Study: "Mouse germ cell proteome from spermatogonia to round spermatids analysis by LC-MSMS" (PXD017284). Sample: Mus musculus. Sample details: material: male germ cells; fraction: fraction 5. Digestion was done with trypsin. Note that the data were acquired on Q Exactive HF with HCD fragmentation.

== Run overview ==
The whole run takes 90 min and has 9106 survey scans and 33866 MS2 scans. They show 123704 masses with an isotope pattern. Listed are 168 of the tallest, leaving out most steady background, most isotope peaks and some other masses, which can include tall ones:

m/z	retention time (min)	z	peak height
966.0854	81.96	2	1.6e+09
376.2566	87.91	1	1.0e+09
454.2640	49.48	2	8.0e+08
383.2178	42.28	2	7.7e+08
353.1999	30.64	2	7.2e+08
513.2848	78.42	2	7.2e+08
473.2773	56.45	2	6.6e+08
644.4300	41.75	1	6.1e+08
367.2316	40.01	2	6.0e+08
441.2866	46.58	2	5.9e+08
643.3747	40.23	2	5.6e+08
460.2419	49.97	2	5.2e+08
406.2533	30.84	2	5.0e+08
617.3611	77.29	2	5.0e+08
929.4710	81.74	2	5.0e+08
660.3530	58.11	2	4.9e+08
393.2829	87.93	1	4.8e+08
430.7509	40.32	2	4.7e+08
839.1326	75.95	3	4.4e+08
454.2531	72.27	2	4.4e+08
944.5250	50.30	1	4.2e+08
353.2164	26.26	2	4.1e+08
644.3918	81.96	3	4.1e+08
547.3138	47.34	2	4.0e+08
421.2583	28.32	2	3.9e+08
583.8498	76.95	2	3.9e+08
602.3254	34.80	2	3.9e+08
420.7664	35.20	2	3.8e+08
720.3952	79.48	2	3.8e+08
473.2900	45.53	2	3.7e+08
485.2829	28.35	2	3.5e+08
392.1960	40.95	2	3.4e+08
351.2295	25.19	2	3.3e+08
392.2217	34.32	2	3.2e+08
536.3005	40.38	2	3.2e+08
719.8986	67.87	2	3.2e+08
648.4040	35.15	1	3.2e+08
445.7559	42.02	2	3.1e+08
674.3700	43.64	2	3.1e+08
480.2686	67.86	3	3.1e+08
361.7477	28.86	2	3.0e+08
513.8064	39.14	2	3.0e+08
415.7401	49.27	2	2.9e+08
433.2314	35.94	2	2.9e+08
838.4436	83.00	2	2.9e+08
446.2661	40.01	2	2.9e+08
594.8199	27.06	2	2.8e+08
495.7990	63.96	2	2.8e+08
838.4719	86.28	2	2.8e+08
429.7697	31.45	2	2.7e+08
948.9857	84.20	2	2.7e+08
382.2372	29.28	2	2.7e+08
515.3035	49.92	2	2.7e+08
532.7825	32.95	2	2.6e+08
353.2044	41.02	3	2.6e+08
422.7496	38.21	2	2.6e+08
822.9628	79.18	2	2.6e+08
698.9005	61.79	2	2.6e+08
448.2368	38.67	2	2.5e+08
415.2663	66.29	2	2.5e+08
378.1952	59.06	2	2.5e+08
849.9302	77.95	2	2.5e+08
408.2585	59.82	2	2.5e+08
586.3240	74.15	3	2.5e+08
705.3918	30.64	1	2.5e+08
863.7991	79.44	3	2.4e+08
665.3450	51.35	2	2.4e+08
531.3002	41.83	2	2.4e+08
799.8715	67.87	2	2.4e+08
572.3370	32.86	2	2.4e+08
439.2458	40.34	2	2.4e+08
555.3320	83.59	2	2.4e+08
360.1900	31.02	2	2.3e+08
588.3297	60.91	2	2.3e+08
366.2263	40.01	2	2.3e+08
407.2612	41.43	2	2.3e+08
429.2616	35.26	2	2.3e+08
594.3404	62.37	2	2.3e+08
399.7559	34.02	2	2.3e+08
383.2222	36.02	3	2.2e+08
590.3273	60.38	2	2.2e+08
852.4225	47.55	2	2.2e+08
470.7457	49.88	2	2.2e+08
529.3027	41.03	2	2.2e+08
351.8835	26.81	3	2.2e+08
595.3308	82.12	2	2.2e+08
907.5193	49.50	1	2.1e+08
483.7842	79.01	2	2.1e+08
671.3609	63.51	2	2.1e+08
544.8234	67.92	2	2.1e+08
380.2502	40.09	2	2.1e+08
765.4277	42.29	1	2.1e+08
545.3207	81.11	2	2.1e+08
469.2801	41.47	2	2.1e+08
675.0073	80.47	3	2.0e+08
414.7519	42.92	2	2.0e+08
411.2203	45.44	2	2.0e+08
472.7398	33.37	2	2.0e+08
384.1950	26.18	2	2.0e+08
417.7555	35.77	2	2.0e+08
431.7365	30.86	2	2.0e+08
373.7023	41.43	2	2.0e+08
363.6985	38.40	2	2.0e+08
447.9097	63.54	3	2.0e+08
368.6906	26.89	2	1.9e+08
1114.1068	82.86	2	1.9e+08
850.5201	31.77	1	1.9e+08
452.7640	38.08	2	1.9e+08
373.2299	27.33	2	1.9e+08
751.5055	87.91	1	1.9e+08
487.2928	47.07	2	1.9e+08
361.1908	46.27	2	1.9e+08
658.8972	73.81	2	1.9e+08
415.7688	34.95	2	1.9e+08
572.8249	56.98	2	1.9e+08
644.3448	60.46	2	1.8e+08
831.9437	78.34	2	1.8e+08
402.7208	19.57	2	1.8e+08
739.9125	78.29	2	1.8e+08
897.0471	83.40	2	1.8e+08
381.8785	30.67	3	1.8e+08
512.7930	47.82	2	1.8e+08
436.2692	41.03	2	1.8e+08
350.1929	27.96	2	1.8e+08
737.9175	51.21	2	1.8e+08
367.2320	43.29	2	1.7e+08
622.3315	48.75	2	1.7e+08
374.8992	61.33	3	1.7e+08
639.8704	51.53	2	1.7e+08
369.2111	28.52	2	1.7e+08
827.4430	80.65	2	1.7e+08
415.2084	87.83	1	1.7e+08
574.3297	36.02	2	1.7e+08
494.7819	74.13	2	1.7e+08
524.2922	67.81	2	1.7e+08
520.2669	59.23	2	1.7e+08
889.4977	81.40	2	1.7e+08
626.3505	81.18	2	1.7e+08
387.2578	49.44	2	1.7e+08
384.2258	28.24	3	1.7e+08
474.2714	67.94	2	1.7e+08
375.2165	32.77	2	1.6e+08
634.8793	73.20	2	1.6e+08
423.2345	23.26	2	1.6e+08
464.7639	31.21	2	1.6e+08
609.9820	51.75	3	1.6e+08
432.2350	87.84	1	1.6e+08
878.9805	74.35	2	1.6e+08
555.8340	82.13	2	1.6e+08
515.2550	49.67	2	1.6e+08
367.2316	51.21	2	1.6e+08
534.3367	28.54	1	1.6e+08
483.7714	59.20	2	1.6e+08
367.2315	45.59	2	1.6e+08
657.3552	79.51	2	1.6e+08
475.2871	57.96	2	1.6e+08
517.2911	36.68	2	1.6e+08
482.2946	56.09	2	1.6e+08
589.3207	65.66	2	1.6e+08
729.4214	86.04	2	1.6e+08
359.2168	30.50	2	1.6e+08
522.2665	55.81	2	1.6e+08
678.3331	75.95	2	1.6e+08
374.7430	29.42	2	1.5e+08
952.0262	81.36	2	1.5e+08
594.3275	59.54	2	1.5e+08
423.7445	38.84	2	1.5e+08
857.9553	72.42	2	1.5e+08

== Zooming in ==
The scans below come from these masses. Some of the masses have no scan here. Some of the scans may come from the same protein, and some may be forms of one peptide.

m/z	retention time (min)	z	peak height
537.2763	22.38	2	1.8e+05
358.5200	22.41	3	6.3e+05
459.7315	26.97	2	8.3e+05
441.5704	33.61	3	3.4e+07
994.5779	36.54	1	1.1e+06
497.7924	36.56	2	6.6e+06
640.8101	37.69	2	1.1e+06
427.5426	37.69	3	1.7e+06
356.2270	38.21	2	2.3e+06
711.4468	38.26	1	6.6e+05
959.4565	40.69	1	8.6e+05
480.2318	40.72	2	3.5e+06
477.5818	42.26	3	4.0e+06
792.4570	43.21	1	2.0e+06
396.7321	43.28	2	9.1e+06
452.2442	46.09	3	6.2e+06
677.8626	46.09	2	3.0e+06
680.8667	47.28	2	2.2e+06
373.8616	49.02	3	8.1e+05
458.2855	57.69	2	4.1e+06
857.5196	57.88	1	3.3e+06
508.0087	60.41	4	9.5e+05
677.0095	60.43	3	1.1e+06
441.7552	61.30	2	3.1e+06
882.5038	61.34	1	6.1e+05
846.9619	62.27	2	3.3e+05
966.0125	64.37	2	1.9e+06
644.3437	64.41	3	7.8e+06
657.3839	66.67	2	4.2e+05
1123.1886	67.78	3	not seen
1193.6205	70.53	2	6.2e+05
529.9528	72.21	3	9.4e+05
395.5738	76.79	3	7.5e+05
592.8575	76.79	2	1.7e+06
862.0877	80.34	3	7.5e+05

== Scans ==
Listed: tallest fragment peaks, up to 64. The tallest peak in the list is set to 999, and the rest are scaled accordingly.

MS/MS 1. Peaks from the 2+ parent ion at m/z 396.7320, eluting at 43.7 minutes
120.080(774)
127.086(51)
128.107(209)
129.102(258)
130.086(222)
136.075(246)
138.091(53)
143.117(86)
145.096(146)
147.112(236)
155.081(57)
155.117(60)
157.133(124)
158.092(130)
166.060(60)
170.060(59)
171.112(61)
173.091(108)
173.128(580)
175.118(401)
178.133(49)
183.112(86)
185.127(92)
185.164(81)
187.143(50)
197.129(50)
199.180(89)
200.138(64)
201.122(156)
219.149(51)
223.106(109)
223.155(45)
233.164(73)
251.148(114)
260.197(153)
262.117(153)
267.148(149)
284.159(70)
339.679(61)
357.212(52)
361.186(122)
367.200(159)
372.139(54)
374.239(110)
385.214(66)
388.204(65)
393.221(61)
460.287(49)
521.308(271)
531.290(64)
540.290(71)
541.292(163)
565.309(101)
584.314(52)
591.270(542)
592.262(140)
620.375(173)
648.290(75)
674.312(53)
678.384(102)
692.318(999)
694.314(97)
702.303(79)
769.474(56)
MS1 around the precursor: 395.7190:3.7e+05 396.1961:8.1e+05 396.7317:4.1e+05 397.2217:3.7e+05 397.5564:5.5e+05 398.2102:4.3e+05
Match: ATVFNLK, confident
Fragment ions:
  120.080 F immonium
  129.102 y1-H2O
  130.086 y1-NH3
  145.096 a2
  147.112 y1
  155.081 b2-H2O
  173.091 b2
  260.197 y2
  357.212 y3-NH3
  361.186 internal-VFN
  374.239 y3
  521.308 y4
  620.375 y5

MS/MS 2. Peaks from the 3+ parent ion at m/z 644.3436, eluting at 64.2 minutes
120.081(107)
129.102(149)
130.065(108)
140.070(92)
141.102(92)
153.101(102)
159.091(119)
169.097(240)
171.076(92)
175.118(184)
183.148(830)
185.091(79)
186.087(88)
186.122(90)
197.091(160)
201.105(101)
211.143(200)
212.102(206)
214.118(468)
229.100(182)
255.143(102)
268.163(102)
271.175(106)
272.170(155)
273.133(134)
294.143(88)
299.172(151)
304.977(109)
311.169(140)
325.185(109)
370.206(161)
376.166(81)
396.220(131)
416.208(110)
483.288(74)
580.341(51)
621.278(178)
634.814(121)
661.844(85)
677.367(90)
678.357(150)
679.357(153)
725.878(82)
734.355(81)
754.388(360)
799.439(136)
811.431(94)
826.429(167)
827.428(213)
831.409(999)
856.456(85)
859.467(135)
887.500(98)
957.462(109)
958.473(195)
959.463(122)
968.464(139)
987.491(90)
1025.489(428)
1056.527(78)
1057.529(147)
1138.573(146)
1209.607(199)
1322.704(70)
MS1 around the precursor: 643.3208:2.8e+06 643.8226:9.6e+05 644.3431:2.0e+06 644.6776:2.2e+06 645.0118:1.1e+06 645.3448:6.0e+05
Match: VNPLGGAIALGHPLGC[Carbamidomethyl]TGAR, confident
Fragment ions:
  175.118 y1
  186.087 internal-GGA
  186.122 a2
  197.091 b2-NH3
  214.118 b2
  268.163 internal-PLG
  294.143 b3-NH3
  299.172 internal-LGGA
  311.169 b3
  325.185 internal-NPL
  396.220 internal-PLGGA
  416.208 y8++
  621.278 y6
  661.844 y13++
  725.878 y15++
  734.355 y7
  754.388 y16++
  831.409 y8
  968.464 y9
  1025.489 y10
  1138.573 y11
  1209.607 y12
  1322.704 y13

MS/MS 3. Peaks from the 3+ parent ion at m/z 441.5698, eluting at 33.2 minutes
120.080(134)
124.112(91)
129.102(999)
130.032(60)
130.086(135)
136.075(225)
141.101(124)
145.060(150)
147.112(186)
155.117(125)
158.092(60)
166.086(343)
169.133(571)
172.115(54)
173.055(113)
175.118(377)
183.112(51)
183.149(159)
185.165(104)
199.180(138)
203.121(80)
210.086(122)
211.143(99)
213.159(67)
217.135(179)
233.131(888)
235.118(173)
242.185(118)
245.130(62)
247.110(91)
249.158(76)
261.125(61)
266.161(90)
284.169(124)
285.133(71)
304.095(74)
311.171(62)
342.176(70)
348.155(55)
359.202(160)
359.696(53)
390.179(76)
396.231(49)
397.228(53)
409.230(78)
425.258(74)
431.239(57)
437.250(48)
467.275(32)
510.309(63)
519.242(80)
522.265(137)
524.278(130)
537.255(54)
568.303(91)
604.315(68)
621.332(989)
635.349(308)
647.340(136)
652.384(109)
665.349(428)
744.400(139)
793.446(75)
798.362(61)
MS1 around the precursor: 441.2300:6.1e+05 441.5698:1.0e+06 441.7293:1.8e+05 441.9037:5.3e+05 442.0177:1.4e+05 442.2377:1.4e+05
Match: not identified

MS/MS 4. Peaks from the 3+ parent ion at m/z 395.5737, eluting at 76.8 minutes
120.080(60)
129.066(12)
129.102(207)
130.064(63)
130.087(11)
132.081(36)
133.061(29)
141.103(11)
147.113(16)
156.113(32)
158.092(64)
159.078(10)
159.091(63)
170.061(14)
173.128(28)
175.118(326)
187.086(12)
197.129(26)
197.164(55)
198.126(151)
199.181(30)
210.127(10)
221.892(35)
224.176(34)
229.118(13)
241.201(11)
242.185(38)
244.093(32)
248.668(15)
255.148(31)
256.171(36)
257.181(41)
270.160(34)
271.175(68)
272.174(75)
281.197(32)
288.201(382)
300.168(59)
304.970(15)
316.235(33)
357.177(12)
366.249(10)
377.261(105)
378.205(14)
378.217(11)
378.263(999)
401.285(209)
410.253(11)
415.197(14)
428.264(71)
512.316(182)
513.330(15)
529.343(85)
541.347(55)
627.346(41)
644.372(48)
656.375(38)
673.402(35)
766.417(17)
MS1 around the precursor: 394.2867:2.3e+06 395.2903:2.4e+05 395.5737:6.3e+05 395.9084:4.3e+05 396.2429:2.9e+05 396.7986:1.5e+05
Match: KLWLDQLLR, confident
Fragment ions:
  158.092 y1-NH3
  159.091 W immonium
  175.118 y1
  224.176 b2-H2O
  229.118 internal-LD
  242.185 b2
  244.093 internal-DQ
  271.175 b4++
  272.174 internal-LW-CO
  288.201 y2
  300.168 internal-LW
  357.177 internal-LDQ
  401.285 y3
  410.253 b3-H2O
  415.197 internal-WLD
  428.264 b3
  512.316 y4-NH3
  529.343 y4
  541.347 b4
  627.346 y5-NH3
  644.372 y5
  656.375 b5
  766.417 b6-H2O

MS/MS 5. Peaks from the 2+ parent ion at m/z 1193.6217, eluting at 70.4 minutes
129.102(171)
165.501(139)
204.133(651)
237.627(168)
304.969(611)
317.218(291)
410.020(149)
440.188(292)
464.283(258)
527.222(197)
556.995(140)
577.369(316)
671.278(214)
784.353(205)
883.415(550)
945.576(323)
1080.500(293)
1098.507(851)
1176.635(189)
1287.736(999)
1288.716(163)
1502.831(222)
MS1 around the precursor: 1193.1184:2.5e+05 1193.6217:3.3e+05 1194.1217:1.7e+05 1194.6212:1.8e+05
Match: NTSHSSGLVSQPSGTPSAILFLGK with an M+1 precursor, probable
Fragment ions:
  129.102 y1-H2O
  204.133 y2
  317.218 y3
  440.188 b4
  464.283 y4
  527.222 b5
  577.369 y5
  671.278 b7
  784.353 b8
  883.415 b9
  945.576 y9
  1080.500 b11-H2O
  1098.507 b11
  1287.736 y13
  1502.831 y15

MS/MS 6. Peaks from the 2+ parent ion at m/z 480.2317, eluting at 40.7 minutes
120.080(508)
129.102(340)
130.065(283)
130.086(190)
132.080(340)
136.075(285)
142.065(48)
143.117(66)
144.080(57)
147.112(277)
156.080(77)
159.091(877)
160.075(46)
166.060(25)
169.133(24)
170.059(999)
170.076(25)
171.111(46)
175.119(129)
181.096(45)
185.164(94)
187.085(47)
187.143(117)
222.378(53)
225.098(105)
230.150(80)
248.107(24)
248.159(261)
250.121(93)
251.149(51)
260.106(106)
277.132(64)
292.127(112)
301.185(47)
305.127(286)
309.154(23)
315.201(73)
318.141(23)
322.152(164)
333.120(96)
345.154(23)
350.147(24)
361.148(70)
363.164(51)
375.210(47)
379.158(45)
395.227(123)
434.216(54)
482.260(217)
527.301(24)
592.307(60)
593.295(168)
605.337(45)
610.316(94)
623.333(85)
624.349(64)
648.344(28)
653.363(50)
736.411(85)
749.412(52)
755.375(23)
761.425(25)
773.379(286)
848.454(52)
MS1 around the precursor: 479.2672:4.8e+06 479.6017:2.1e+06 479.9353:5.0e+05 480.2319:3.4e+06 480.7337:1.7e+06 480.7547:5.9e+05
Match: WYQSFTK, confident
Fragment ions:
  120.080 F immonium
  129.102 y1-H2O
  130.086 y1-NH3
  136.075 Y immonium
  147.112 y1
  159.091 W immonium
  230.150 y2-H2O
  248.159 y2
  292.127 internal-YQ
  322.152 a2
  345.154 internal-QSF-H2O
  350.147 b2
  361.148 internal-YQS-H2O
  363.164 internal-QSF
  379.158 internal-YQS
  395.227 y3
  482.260 y4
  592.307 y5-H2O
  593.295 y5-NH3
  610.316 y5
  755.375 y6-H2O
  773.379 y6

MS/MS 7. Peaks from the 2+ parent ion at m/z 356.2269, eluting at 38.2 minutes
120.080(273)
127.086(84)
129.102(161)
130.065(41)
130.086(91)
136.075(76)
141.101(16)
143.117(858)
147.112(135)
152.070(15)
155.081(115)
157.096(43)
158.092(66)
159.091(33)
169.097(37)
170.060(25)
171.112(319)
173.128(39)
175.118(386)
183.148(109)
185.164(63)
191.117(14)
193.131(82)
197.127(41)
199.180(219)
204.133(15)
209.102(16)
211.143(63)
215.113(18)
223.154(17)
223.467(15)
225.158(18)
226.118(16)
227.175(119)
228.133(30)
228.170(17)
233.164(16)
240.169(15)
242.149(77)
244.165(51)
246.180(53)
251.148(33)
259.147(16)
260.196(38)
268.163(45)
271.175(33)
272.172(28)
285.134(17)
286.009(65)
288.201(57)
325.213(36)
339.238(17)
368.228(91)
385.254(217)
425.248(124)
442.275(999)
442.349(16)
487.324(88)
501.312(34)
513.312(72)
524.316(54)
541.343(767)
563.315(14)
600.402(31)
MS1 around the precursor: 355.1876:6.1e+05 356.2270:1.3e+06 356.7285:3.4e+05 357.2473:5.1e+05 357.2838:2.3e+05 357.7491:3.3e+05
Match: GLVGPLR, confident
Fragment ions:
  127.086 internal-GP-CO
  129.102 internal-VG-CO
  143.117 a2
  155.081 internal-GP
  157.096 internal-VG
  158.092 y1-NH3
  171.112 b2
  175.118 y1
  183.148 internal-PL-CO
  211.143 internal-PL
  268.163 internal-GPL
  271.175 y5++
  288.201 y2
  368.228 y3-NH3
  385.254 y3
  425.248 y4-NH3
  442.275 y4
  524.316 y5-NH3
  541.343 y5

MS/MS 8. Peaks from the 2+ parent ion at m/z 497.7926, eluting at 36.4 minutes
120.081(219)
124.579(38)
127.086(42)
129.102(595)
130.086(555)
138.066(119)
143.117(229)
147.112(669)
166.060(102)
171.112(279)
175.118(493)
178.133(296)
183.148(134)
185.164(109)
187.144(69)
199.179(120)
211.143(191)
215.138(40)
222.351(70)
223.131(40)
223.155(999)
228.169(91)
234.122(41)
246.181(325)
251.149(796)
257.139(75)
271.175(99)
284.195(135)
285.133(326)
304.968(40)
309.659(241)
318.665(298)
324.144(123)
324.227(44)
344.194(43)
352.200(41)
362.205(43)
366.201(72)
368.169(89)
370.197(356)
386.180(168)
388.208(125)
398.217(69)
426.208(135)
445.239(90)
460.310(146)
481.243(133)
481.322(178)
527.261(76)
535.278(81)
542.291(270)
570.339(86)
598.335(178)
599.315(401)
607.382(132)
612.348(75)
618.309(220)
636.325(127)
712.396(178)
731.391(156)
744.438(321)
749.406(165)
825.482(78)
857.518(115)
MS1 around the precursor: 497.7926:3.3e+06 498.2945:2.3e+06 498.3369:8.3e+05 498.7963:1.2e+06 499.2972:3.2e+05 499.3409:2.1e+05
Match: HLHFTLVK, confident
Fragment ions:
  120.081 F immonium
  129.102 y1-H2O
  130.086 y1-NH3
  147.112 y1
  187.144 internal-TL-CO
  215.138 internal-TL
  223.155 a2
  228.169 y2-H2O
  246.181 y2
  251.149 b2
  257.139 internal-HF-CO
  285.133 internal-HF
  309.659 b5-H2O++
  318.665 b5++
  344.194 internal-FTL-H2O
  362.205 internal-FTL
  366.201 b6-H2O++
  368.169 internal-HFT-H2O
  370.197 b3-H2O
  386.180 internal-HFT
  388.208 b3
  398.217 internal-LHF
  460.310 y4
  535.278 b4
  607.382 y5
  618.309 b5-H2O
  636.325 b5
  731.391 b6-H2O
  744.438 y6
  749.406 b6
  857.518 y7
Probable second peptide in the scan: AVILGPPGSGK, charge 2, m/z 498.29; its peaks: b2 171.112, b3 284.195, y5 445.239, y6 542.291, y7 599.315, y8 712.396, y9 825.482

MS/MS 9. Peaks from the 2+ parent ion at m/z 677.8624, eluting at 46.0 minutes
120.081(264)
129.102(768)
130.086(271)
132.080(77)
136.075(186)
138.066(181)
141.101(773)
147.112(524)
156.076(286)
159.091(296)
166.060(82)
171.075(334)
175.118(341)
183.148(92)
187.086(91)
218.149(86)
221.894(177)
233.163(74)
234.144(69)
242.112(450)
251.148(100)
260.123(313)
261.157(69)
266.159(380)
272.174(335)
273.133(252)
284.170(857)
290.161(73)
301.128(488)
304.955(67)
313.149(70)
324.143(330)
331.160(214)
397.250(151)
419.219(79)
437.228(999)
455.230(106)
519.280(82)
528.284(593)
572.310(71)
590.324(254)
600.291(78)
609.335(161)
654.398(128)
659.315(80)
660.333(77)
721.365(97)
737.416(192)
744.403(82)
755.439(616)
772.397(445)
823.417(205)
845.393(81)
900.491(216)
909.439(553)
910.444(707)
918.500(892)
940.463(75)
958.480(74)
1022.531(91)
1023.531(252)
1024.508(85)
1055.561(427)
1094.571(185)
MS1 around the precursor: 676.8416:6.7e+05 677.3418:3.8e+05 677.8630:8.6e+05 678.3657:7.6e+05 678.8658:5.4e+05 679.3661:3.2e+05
Match: IWHYTGSLLHK, confident
Fragment ions:
  129.102 y1-H2O
  130.086 y1-NH3
  136.075 Y immonium
  147.112 y1
  159.091 W immonium
  251.148 internal-LH
  266.159 y2-H2O
  272.174 a2
  273.133 internal-HY-CO
  284.170 y2
  301.128 internal-HY
  324.143 internal-WH
  397.250 y3
  419.219 b3-H2O
  437.228 b3
  519.280 y9-H2O++
  528.284 y9++
  600.291 b4
  654.398 y6
  755.439 y7
  845.393 b7
  900.491 y8-H2O
  918.500 y8
  940.463 b8-H2O
  958.480 b8
  1055.561 y9

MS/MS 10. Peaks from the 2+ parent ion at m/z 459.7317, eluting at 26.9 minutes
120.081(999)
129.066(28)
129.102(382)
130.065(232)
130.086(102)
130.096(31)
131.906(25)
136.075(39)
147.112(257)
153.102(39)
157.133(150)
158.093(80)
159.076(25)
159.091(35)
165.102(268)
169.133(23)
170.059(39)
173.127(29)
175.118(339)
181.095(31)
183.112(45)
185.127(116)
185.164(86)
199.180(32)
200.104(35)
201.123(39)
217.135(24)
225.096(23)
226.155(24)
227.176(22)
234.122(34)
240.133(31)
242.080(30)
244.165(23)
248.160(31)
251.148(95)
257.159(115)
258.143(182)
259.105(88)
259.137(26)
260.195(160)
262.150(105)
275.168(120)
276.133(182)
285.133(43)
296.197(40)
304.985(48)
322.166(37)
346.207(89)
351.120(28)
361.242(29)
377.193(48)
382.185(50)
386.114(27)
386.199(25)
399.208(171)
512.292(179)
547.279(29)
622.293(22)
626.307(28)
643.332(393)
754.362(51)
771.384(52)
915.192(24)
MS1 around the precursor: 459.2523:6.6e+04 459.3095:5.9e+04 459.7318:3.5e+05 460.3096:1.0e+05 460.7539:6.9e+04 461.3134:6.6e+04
Match: FQMLHSR, confident
Fragment ions:
  120.081 F immonium
  158.093 y1-NH3
  175.118 y1
  225.096 internal-HS
  251.148 internal-LH
  259.105 b2-NH3
  262.150 y2
  276.133 b2
  322.166 y5++
  377.193 y6-H2O++
  382.185 y3-NH3
  386.199 y6++
  399.208 y3
  512.292 y4
  626.307 y5-NH3
  643.332 y5
  754.362 y6-NH3
  771.384 y6

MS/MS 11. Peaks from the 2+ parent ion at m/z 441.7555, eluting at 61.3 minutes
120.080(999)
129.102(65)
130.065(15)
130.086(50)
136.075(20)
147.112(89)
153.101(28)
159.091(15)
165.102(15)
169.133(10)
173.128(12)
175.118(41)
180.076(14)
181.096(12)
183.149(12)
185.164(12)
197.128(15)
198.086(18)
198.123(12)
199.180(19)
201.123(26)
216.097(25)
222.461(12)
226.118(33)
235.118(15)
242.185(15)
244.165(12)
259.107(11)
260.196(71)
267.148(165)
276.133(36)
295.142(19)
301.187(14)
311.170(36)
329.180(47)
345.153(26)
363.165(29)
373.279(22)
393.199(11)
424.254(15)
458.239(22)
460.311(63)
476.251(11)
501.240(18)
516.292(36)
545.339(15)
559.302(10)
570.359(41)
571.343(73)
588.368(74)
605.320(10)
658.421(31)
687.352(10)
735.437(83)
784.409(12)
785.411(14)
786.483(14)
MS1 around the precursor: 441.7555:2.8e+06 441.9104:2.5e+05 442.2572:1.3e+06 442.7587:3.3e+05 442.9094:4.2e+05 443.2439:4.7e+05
Match: FFQSLLK, confident
Fragment ions:
  120.080 F immonium
  129.102 y1-H2O
  130.086 y1-NH3
  147.112 y1
  173.128 internal-SL-CO
  198.086 internal-QS-H2O
  201.123 internal-SL
  216.097 internal-QS
  242.185 y2-H2O
  260.196 y2
  267.148 a2
  276.133 internal-FQ
  295.142 b2
  311.170 internal-QSL-H2O
  329.180 internal-QSL
  345.153 internal-FQS-H2O
  363.165 internal-FQS
  373.279 y3
  460.311 y4
  476.251 internal-FQSL
  570.359 y5-H2O
  571.343 y5-NH3
  588.368 y5
  735.437 y6

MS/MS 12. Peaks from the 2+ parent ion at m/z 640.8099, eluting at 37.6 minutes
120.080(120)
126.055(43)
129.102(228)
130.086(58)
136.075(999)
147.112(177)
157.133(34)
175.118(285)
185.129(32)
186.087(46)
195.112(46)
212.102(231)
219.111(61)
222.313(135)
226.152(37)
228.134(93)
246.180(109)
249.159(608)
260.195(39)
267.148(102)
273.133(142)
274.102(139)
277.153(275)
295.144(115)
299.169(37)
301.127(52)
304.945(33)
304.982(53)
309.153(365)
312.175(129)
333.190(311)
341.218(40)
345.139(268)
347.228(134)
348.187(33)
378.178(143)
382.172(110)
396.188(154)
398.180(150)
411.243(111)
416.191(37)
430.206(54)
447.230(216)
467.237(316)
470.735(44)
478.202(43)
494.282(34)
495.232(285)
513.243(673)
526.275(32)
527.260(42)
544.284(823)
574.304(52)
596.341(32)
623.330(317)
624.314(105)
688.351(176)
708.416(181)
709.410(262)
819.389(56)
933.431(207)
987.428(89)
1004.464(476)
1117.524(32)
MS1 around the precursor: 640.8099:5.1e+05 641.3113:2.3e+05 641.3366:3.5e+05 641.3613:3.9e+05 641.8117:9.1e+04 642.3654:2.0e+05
Match: YLANMNYVHR, confident
Fragment ions:
  136.075 Y immonium
  175.118 y1
  249.159 a2
  277.153 b2
  299.169 internal-LAN
  312.175 y2
  348.187 b3
  411.243 y3
  430.206 internal-LANM
  574.304 y4
  688.351 y5
  819.389 y6
  933.431 y7
  987.428 y8-NH3
  1004.464 y8

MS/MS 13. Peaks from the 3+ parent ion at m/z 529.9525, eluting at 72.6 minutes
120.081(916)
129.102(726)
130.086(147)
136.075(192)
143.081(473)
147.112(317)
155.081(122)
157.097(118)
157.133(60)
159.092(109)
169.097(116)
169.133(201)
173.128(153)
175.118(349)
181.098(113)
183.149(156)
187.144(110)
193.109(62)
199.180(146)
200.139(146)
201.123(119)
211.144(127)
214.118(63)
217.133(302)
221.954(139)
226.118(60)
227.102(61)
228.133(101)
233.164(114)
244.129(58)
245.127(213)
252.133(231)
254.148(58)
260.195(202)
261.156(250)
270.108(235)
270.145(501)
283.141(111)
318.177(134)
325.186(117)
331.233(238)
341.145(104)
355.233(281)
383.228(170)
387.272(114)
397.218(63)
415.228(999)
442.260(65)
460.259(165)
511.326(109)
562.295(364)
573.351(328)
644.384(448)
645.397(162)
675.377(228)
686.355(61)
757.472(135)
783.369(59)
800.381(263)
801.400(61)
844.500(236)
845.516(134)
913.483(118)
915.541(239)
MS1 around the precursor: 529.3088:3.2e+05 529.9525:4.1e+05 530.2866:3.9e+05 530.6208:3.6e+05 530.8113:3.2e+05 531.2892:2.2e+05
Match: KFPSPENILFPGNK, confident
Fragment ions:
  120.081 F immonium
  129.102 y1-H2O
  130.086 y1-NH3
  147.112 y1
  244.129 y2-NH3
  261.156 y2
  318.177 y3
  341.145 internal-PEN
  397.218 y4-H2O
  415.228 y4
  460.259 b4
  562.295 y5
  675.377 y6
  686.355 b6
  783.369 b7-NH3
  800.381 b7
  913.483 b8
Probable second peptide in the scan: AAASLAWVLR, charge 2, m/z 529.31; its peaks: b2 143.081, y1 175.118, b3 214.118, y3 387.272, y4 573.351, y5 644.384, y6 757.472, y7 844.500, y8 915.541

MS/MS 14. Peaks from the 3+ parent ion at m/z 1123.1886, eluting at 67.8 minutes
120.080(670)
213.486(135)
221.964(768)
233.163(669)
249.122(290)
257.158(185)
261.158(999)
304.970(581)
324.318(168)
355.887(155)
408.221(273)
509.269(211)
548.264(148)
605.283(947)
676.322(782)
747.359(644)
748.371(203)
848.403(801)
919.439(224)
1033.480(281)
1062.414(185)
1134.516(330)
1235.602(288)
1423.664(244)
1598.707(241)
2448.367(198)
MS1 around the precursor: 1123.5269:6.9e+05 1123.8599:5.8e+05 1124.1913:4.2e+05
Match: FLFTPLSTSATAASSSSNSSSTTTNATAAGSGEQK, probable
Fragment ions:
  120.080 F immonium
  233.163 a2
  249.122 internal-FT
  257.158 y2-H2O
  261.158 b2
  408.221 b3
  509.269 b4
  548.264 y5
  605.283 y6
  676.322 y7
  747.359 y8
  848.403 y9
  919.439 y10
  1033.480 y11
  1134.516 y12
  1423.664 y15

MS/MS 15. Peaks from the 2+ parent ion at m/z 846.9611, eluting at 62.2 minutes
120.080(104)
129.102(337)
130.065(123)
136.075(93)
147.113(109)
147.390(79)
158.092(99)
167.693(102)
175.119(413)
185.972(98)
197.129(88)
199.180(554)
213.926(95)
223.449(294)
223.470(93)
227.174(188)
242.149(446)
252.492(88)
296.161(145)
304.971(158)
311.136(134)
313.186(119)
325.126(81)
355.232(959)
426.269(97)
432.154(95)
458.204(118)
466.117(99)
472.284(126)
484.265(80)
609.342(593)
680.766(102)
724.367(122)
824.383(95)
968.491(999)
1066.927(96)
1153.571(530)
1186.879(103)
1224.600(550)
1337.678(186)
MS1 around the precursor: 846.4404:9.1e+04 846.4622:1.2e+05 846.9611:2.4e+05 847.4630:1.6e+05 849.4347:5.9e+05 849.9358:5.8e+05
Match: unidentified

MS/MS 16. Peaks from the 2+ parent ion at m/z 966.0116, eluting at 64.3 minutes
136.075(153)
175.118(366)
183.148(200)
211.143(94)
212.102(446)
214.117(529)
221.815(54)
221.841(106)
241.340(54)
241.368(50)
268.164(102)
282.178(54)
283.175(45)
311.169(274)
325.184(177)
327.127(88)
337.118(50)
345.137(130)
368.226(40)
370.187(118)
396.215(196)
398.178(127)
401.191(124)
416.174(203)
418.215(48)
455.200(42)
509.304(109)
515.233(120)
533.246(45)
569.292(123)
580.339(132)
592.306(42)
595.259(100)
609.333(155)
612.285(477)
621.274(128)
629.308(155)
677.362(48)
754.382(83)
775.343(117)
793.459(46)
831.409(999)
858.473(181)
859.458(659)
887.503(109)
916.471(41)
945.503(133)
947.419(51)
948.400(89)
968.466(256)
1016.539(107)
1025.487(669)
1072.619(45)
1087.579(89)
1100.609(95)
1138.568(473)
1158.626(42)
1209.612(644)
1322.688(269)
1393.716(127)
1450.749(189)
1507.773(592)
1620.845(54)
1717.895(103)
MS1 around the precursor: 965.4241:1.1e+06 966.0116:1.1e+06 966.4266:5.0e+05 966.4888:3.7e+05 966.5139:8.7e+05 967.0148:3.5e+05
Same neutral mass as scan 2, in a different charge state and at about the same time. The peaks in common include that scan's y6, y8, y9, y10, y11, y12, y13 and y16++.
Match: VNPLGGAIALGHPLGC[Carbamidomethyl]TGAR, confident
Fragment ions:
  175.118 y1
  183.148 internal-PL-CO
  211.143 internal-PL
  212.102 internal-NP
  214.117 b2
  268.164 internal-PLG
  283.175 a3
  311.169 b3
  325.184 internal-NPL
  509.304 internal-PLGGAI
  592.306 b7-NH3
  609.333 b7
  621.274 y6
  754.382 y16++
  793.459 b9
  831.409 y8
  859.458 y18++
  916.471 y19++
  968.466 y9
  1025.487 y10
  1072.619 a12
  1100.609 b12
  1138.568 y11
  1209.612 y12
  1322.688 y13
  1393.716 y14
  1450.749 y15
  1507.773 y16
  1620.845 y17
  1717.895 y18

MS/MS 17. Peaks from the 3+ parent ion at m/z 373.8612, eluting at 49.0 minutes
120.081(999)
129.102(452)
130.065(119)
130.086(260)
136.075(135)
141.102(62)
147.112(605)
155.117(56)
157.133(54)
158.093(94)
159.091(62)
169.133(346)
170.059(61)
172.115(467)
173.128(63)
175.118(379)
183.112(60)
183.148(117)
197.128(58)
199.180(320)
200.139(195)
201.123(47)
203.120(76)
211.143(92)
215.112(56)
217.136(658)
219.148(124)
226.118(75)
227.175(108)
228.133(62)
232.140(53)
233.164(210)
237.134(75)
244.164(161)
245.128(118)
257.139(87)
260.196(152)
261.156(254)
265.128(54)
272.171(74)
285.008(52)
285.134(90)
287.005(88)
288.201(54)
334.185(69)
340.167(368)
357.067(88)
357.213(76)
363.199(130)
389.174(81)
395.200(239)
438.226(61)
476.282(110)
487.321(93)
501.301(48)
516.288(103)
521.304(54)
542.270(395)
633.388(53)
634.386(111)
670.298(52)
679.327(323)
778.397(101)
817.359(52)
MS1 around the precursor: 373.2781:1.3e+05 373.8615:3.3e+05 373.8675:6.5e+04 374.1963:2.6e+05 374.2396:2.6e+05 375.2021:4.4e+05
Match: MLPVHFYGR, confident
Fragment ions:
  120.081 F immonium
  136.075 Y immonium
  158.093 y1-NH3
  175.118 y1
  215.112 y2-NH3
  217.136 a2
  232.140 y2
  245.128 b2
  334.185 internal-PVH
  340.167 y5++
  395.200 y3
  438.226 y7++
  542.270 y4
  679.327 y5
  778.397 y6

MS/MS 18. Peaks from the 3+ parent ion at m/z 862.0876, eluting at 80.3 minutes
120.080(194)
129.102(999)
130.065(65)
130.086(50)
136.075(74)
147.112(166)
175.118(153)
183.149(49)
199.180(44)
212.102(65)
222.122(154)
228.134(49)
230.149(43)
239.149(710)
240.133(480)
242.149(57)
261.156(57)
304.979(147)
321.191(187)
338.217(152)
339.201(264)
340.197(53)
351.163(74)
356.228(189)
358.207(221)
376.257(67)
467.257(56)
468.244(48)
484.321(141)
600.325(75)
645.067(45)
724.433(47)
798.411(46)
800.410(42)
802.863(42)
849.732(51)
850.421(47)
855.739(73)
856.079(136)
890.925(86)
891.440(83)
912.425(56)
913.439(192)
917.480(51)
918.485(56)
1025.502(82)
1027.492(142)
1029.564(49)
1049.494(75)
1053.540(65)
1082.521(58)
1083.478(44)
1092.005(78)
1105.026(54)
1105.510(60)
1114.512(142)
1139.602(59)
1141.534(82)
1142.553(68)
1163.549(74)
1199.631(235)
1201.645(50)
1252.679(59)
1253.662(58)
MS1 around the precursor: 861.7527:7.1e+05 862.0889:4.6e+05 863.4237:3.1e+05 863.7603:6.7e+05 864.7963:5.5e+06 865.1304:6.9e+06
Match: none found

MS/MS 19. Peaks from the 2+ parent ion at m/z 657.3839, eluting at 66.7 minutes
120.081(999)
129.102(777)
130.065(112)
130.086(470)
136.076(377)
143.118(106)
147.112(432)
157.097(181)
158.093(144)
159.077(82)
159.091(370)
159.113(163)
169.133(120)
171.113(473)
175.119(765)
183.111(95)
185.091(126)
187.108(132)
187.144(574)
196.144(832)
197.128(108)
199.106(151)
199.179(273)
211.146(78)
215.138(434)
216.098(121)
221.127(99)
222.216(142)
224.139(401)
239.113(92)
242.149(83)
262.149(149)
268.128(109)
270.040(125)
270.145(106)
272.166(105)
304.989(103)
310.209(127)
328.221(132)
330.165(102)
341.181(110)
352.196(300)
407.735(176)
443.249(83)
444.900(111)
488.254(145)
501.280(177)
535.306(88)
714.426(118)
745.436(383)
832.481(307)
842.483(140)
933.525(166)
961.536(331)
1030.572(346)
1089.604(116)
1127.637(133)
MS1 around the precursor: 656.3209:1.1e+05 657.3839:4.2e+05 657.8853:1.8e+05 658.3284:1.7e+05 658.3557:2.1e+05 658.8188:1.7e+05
Match: LGLPTSPLSSTLK, confident
Fragment ions:
  129.102 y1-H2O
  130.086 y1-NH3
  143.118 a2
  147.112 y1
  171.113 b2
  407.735 y8-H2O++
  535.306 y5
  745.436 y7
  832.481 y8
  933.525 y9
  1030.572 y10

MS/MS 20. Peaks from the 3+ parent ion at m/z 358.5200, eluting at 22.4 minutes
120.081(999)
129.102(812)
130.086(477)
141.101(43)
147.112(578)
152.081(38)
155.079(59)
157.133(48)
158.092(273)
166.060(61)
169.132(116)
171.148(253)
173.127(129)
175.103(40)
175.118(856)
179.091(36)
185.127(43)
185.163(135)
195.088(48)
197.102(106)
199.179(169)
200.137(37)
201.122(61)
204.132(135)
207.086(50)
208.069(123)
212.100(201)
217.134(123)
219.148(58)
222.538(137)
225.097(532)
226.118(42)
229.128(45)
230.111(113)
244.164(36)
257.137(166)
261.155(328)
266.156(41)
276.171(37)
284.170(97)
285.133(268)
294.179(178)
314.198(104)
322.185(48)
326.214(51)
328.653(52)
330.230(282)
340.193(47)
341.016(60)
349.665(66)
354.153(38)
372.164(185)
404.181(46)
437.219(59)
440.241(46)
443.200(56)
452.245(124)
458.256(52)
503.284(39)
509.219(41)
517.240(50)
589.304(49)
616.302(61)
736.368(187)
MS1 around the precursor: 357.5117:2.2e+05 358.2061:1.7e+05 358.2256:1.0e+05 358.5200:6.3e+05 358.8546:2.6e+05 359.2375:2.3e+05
Match: LSHFHSAFK, confident
Fragment ions:
  120.081 F immonium
  129.102 y1-H2O
  130.086 y1-NH3
  147.112 y1
  173.127 a2
  201.122 b2
  276.171 y2-H2O
  294.179 y2
  354.153 internal-SHF-H2O
  372.164 internal-SHF
  437.219 y7++
  443.200 internal-FHSA
  452.245 y4
  509.219 internal-SHFH
  589.304 y5
  736.368 y6

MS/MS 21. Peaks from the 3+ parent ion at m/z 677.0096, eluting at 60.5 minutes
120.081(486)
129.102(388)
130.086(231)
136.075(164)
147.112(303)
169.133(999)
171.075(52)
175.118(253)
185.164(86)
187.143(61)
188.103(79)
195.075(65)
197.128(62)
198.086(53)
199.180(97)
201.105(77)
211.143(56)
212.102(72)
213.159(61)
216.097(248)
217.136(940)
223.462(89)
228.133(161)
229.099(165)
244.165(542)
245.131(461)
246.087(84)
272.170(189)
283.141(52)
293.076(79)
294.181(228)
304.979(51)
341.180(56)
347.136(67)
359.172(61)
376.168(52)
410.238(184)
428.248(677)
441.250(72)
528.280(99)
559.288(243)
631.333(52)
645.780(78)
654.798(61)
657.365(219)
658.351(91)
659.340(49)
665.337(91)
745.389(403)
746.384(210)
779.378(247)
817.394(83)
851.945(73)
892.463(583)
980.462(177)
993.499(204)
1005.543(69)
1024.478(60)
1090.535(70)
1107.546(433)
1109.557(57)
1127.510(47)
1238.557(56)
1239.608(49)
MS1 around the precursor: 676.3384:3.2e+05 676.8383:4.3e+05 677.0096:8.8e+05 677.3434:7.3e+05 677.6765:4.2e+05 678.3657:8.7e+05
Match: NPDARPNASTLLNHSFFK, confident
Fragment ions:
  120.081 F immonium
  129.102 y1-H2O
  130.086 y1-NH3
  147.112 y1
  195.075 b2-NH3
  212.102 b2
  283.141 internal-PNA
  294.181 y2
  441.250 y3
  528.280 y4
  665.337 y5
  779.378 y6
  851.945 y15++
  892.463 y7
  1005.543 y8
  1024.478 b10

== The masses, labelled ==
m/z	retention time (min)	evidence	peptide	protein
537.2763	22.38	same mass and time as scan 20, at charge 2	LSHFHSAFK	Mical1
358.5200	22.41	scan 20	LSHFHSAFK	Mical1
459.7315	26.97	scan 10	FQMLHSR	Cep135
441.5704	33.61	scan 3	unknown	-
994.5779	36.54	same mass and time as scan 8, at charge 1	HLHFTLVK	Pygb (or a close relative)
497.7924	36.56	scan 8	HLHFTLVK	Pygb (or a close relative)
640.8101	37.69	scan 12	YLANMNYVHR	Epha2
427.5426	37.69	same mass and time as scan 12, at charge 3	YLANMNYVHR	Epha2
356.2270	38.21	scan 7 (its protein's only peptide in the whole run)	GLVGPLR	Pex26 (rests on one peptide)
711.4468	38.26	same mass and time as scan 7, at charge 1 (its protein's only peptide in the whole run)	GLVGPLR	Pex26 (rests on one peptide)
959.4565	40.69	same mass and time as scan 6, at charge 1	WYQSFTK	Mrps30
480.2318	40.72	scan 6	WYQSFTK	Mrps30
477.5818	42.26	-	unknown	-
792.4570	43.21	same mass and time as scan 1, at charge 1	ATVFNLK	Eif2a
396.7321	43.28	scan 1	ATVFNLK	Eif2a
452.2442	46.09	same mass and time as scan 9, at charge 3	IWHYTGSLLHK	Eif2a
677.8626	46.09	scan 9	IWHYTGSLLHK	Eif2a
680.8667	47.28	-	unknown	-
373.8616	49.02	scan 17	MLPVHFYGR	Pygb (or a close relative)
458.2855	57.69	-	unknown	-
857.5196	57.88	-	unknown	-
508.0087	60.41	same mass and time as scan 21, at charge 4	NPDARPNASTLLNHSFFK	Strada
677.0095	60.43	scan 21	NPDARPNASTLLNHSFFK	Strada
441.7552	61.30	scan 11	FFQSLLK	Mical1
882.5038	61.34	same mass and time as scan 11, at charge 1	FFQSLLK	Mical1
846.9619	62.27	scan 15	unknown	-
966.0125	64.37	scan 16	VNPLGGAIALGHPLGC[Carbamidomethyl]TGAR	Acaa1a (or a close relative)
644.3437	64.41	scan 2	VNPLGGAIALGHPLGC[Carbamidomethyl]TGAR	Acaa1a (or a close relative)
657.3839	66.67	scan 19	LGLPTSPLSSTLK	Cep135
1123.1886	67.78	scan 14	FLFTPLSTSATAASSSSNSSSTTTNATAAGSGEQK	Bptf
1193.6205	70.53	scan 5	NTSHSSGLVSQPSGTPSAILFLGK with an M+1 precursor	Mical1
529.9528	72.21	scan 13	KFPSPENILFPGNK	Ntan1
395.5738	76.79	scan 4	KLWLDQLLR	Mical1
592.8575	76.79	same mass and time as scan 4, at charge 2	KLWLDQLLR	Mical1
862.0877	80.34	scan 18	unknown	-

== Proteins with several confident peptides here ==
- Scans 1 and 9: 2 peptides of Eukaryotic translation initiation factor 2A (Eif2a, Q8BJW6). These scans cover residues 299-305 and 389-399 of its 581 residues.
- Scans 4, 5, 11 and 20: 4 peptides of [F-actin]-monooxygenase MICAL1 (Mical1, Q8VDP3). These scans cover residues 269-275, 603-635 and 955-963 of its 1048 residues.
- Scans 8 and 17: 2 peptides of Glycogen phosphorylase, brain form (Pygb, Q8CI94). These scans cover residues 35-42 and 198-206 of its 843 residues. Each could also come from a close relative.
- Scans 10 and 19: 2 peptides of Centrosomal protein of 135 kDa (Cep135, Q6P5D4). These scans cover residues 883-889 and 1117-1129 of its 1140 residues.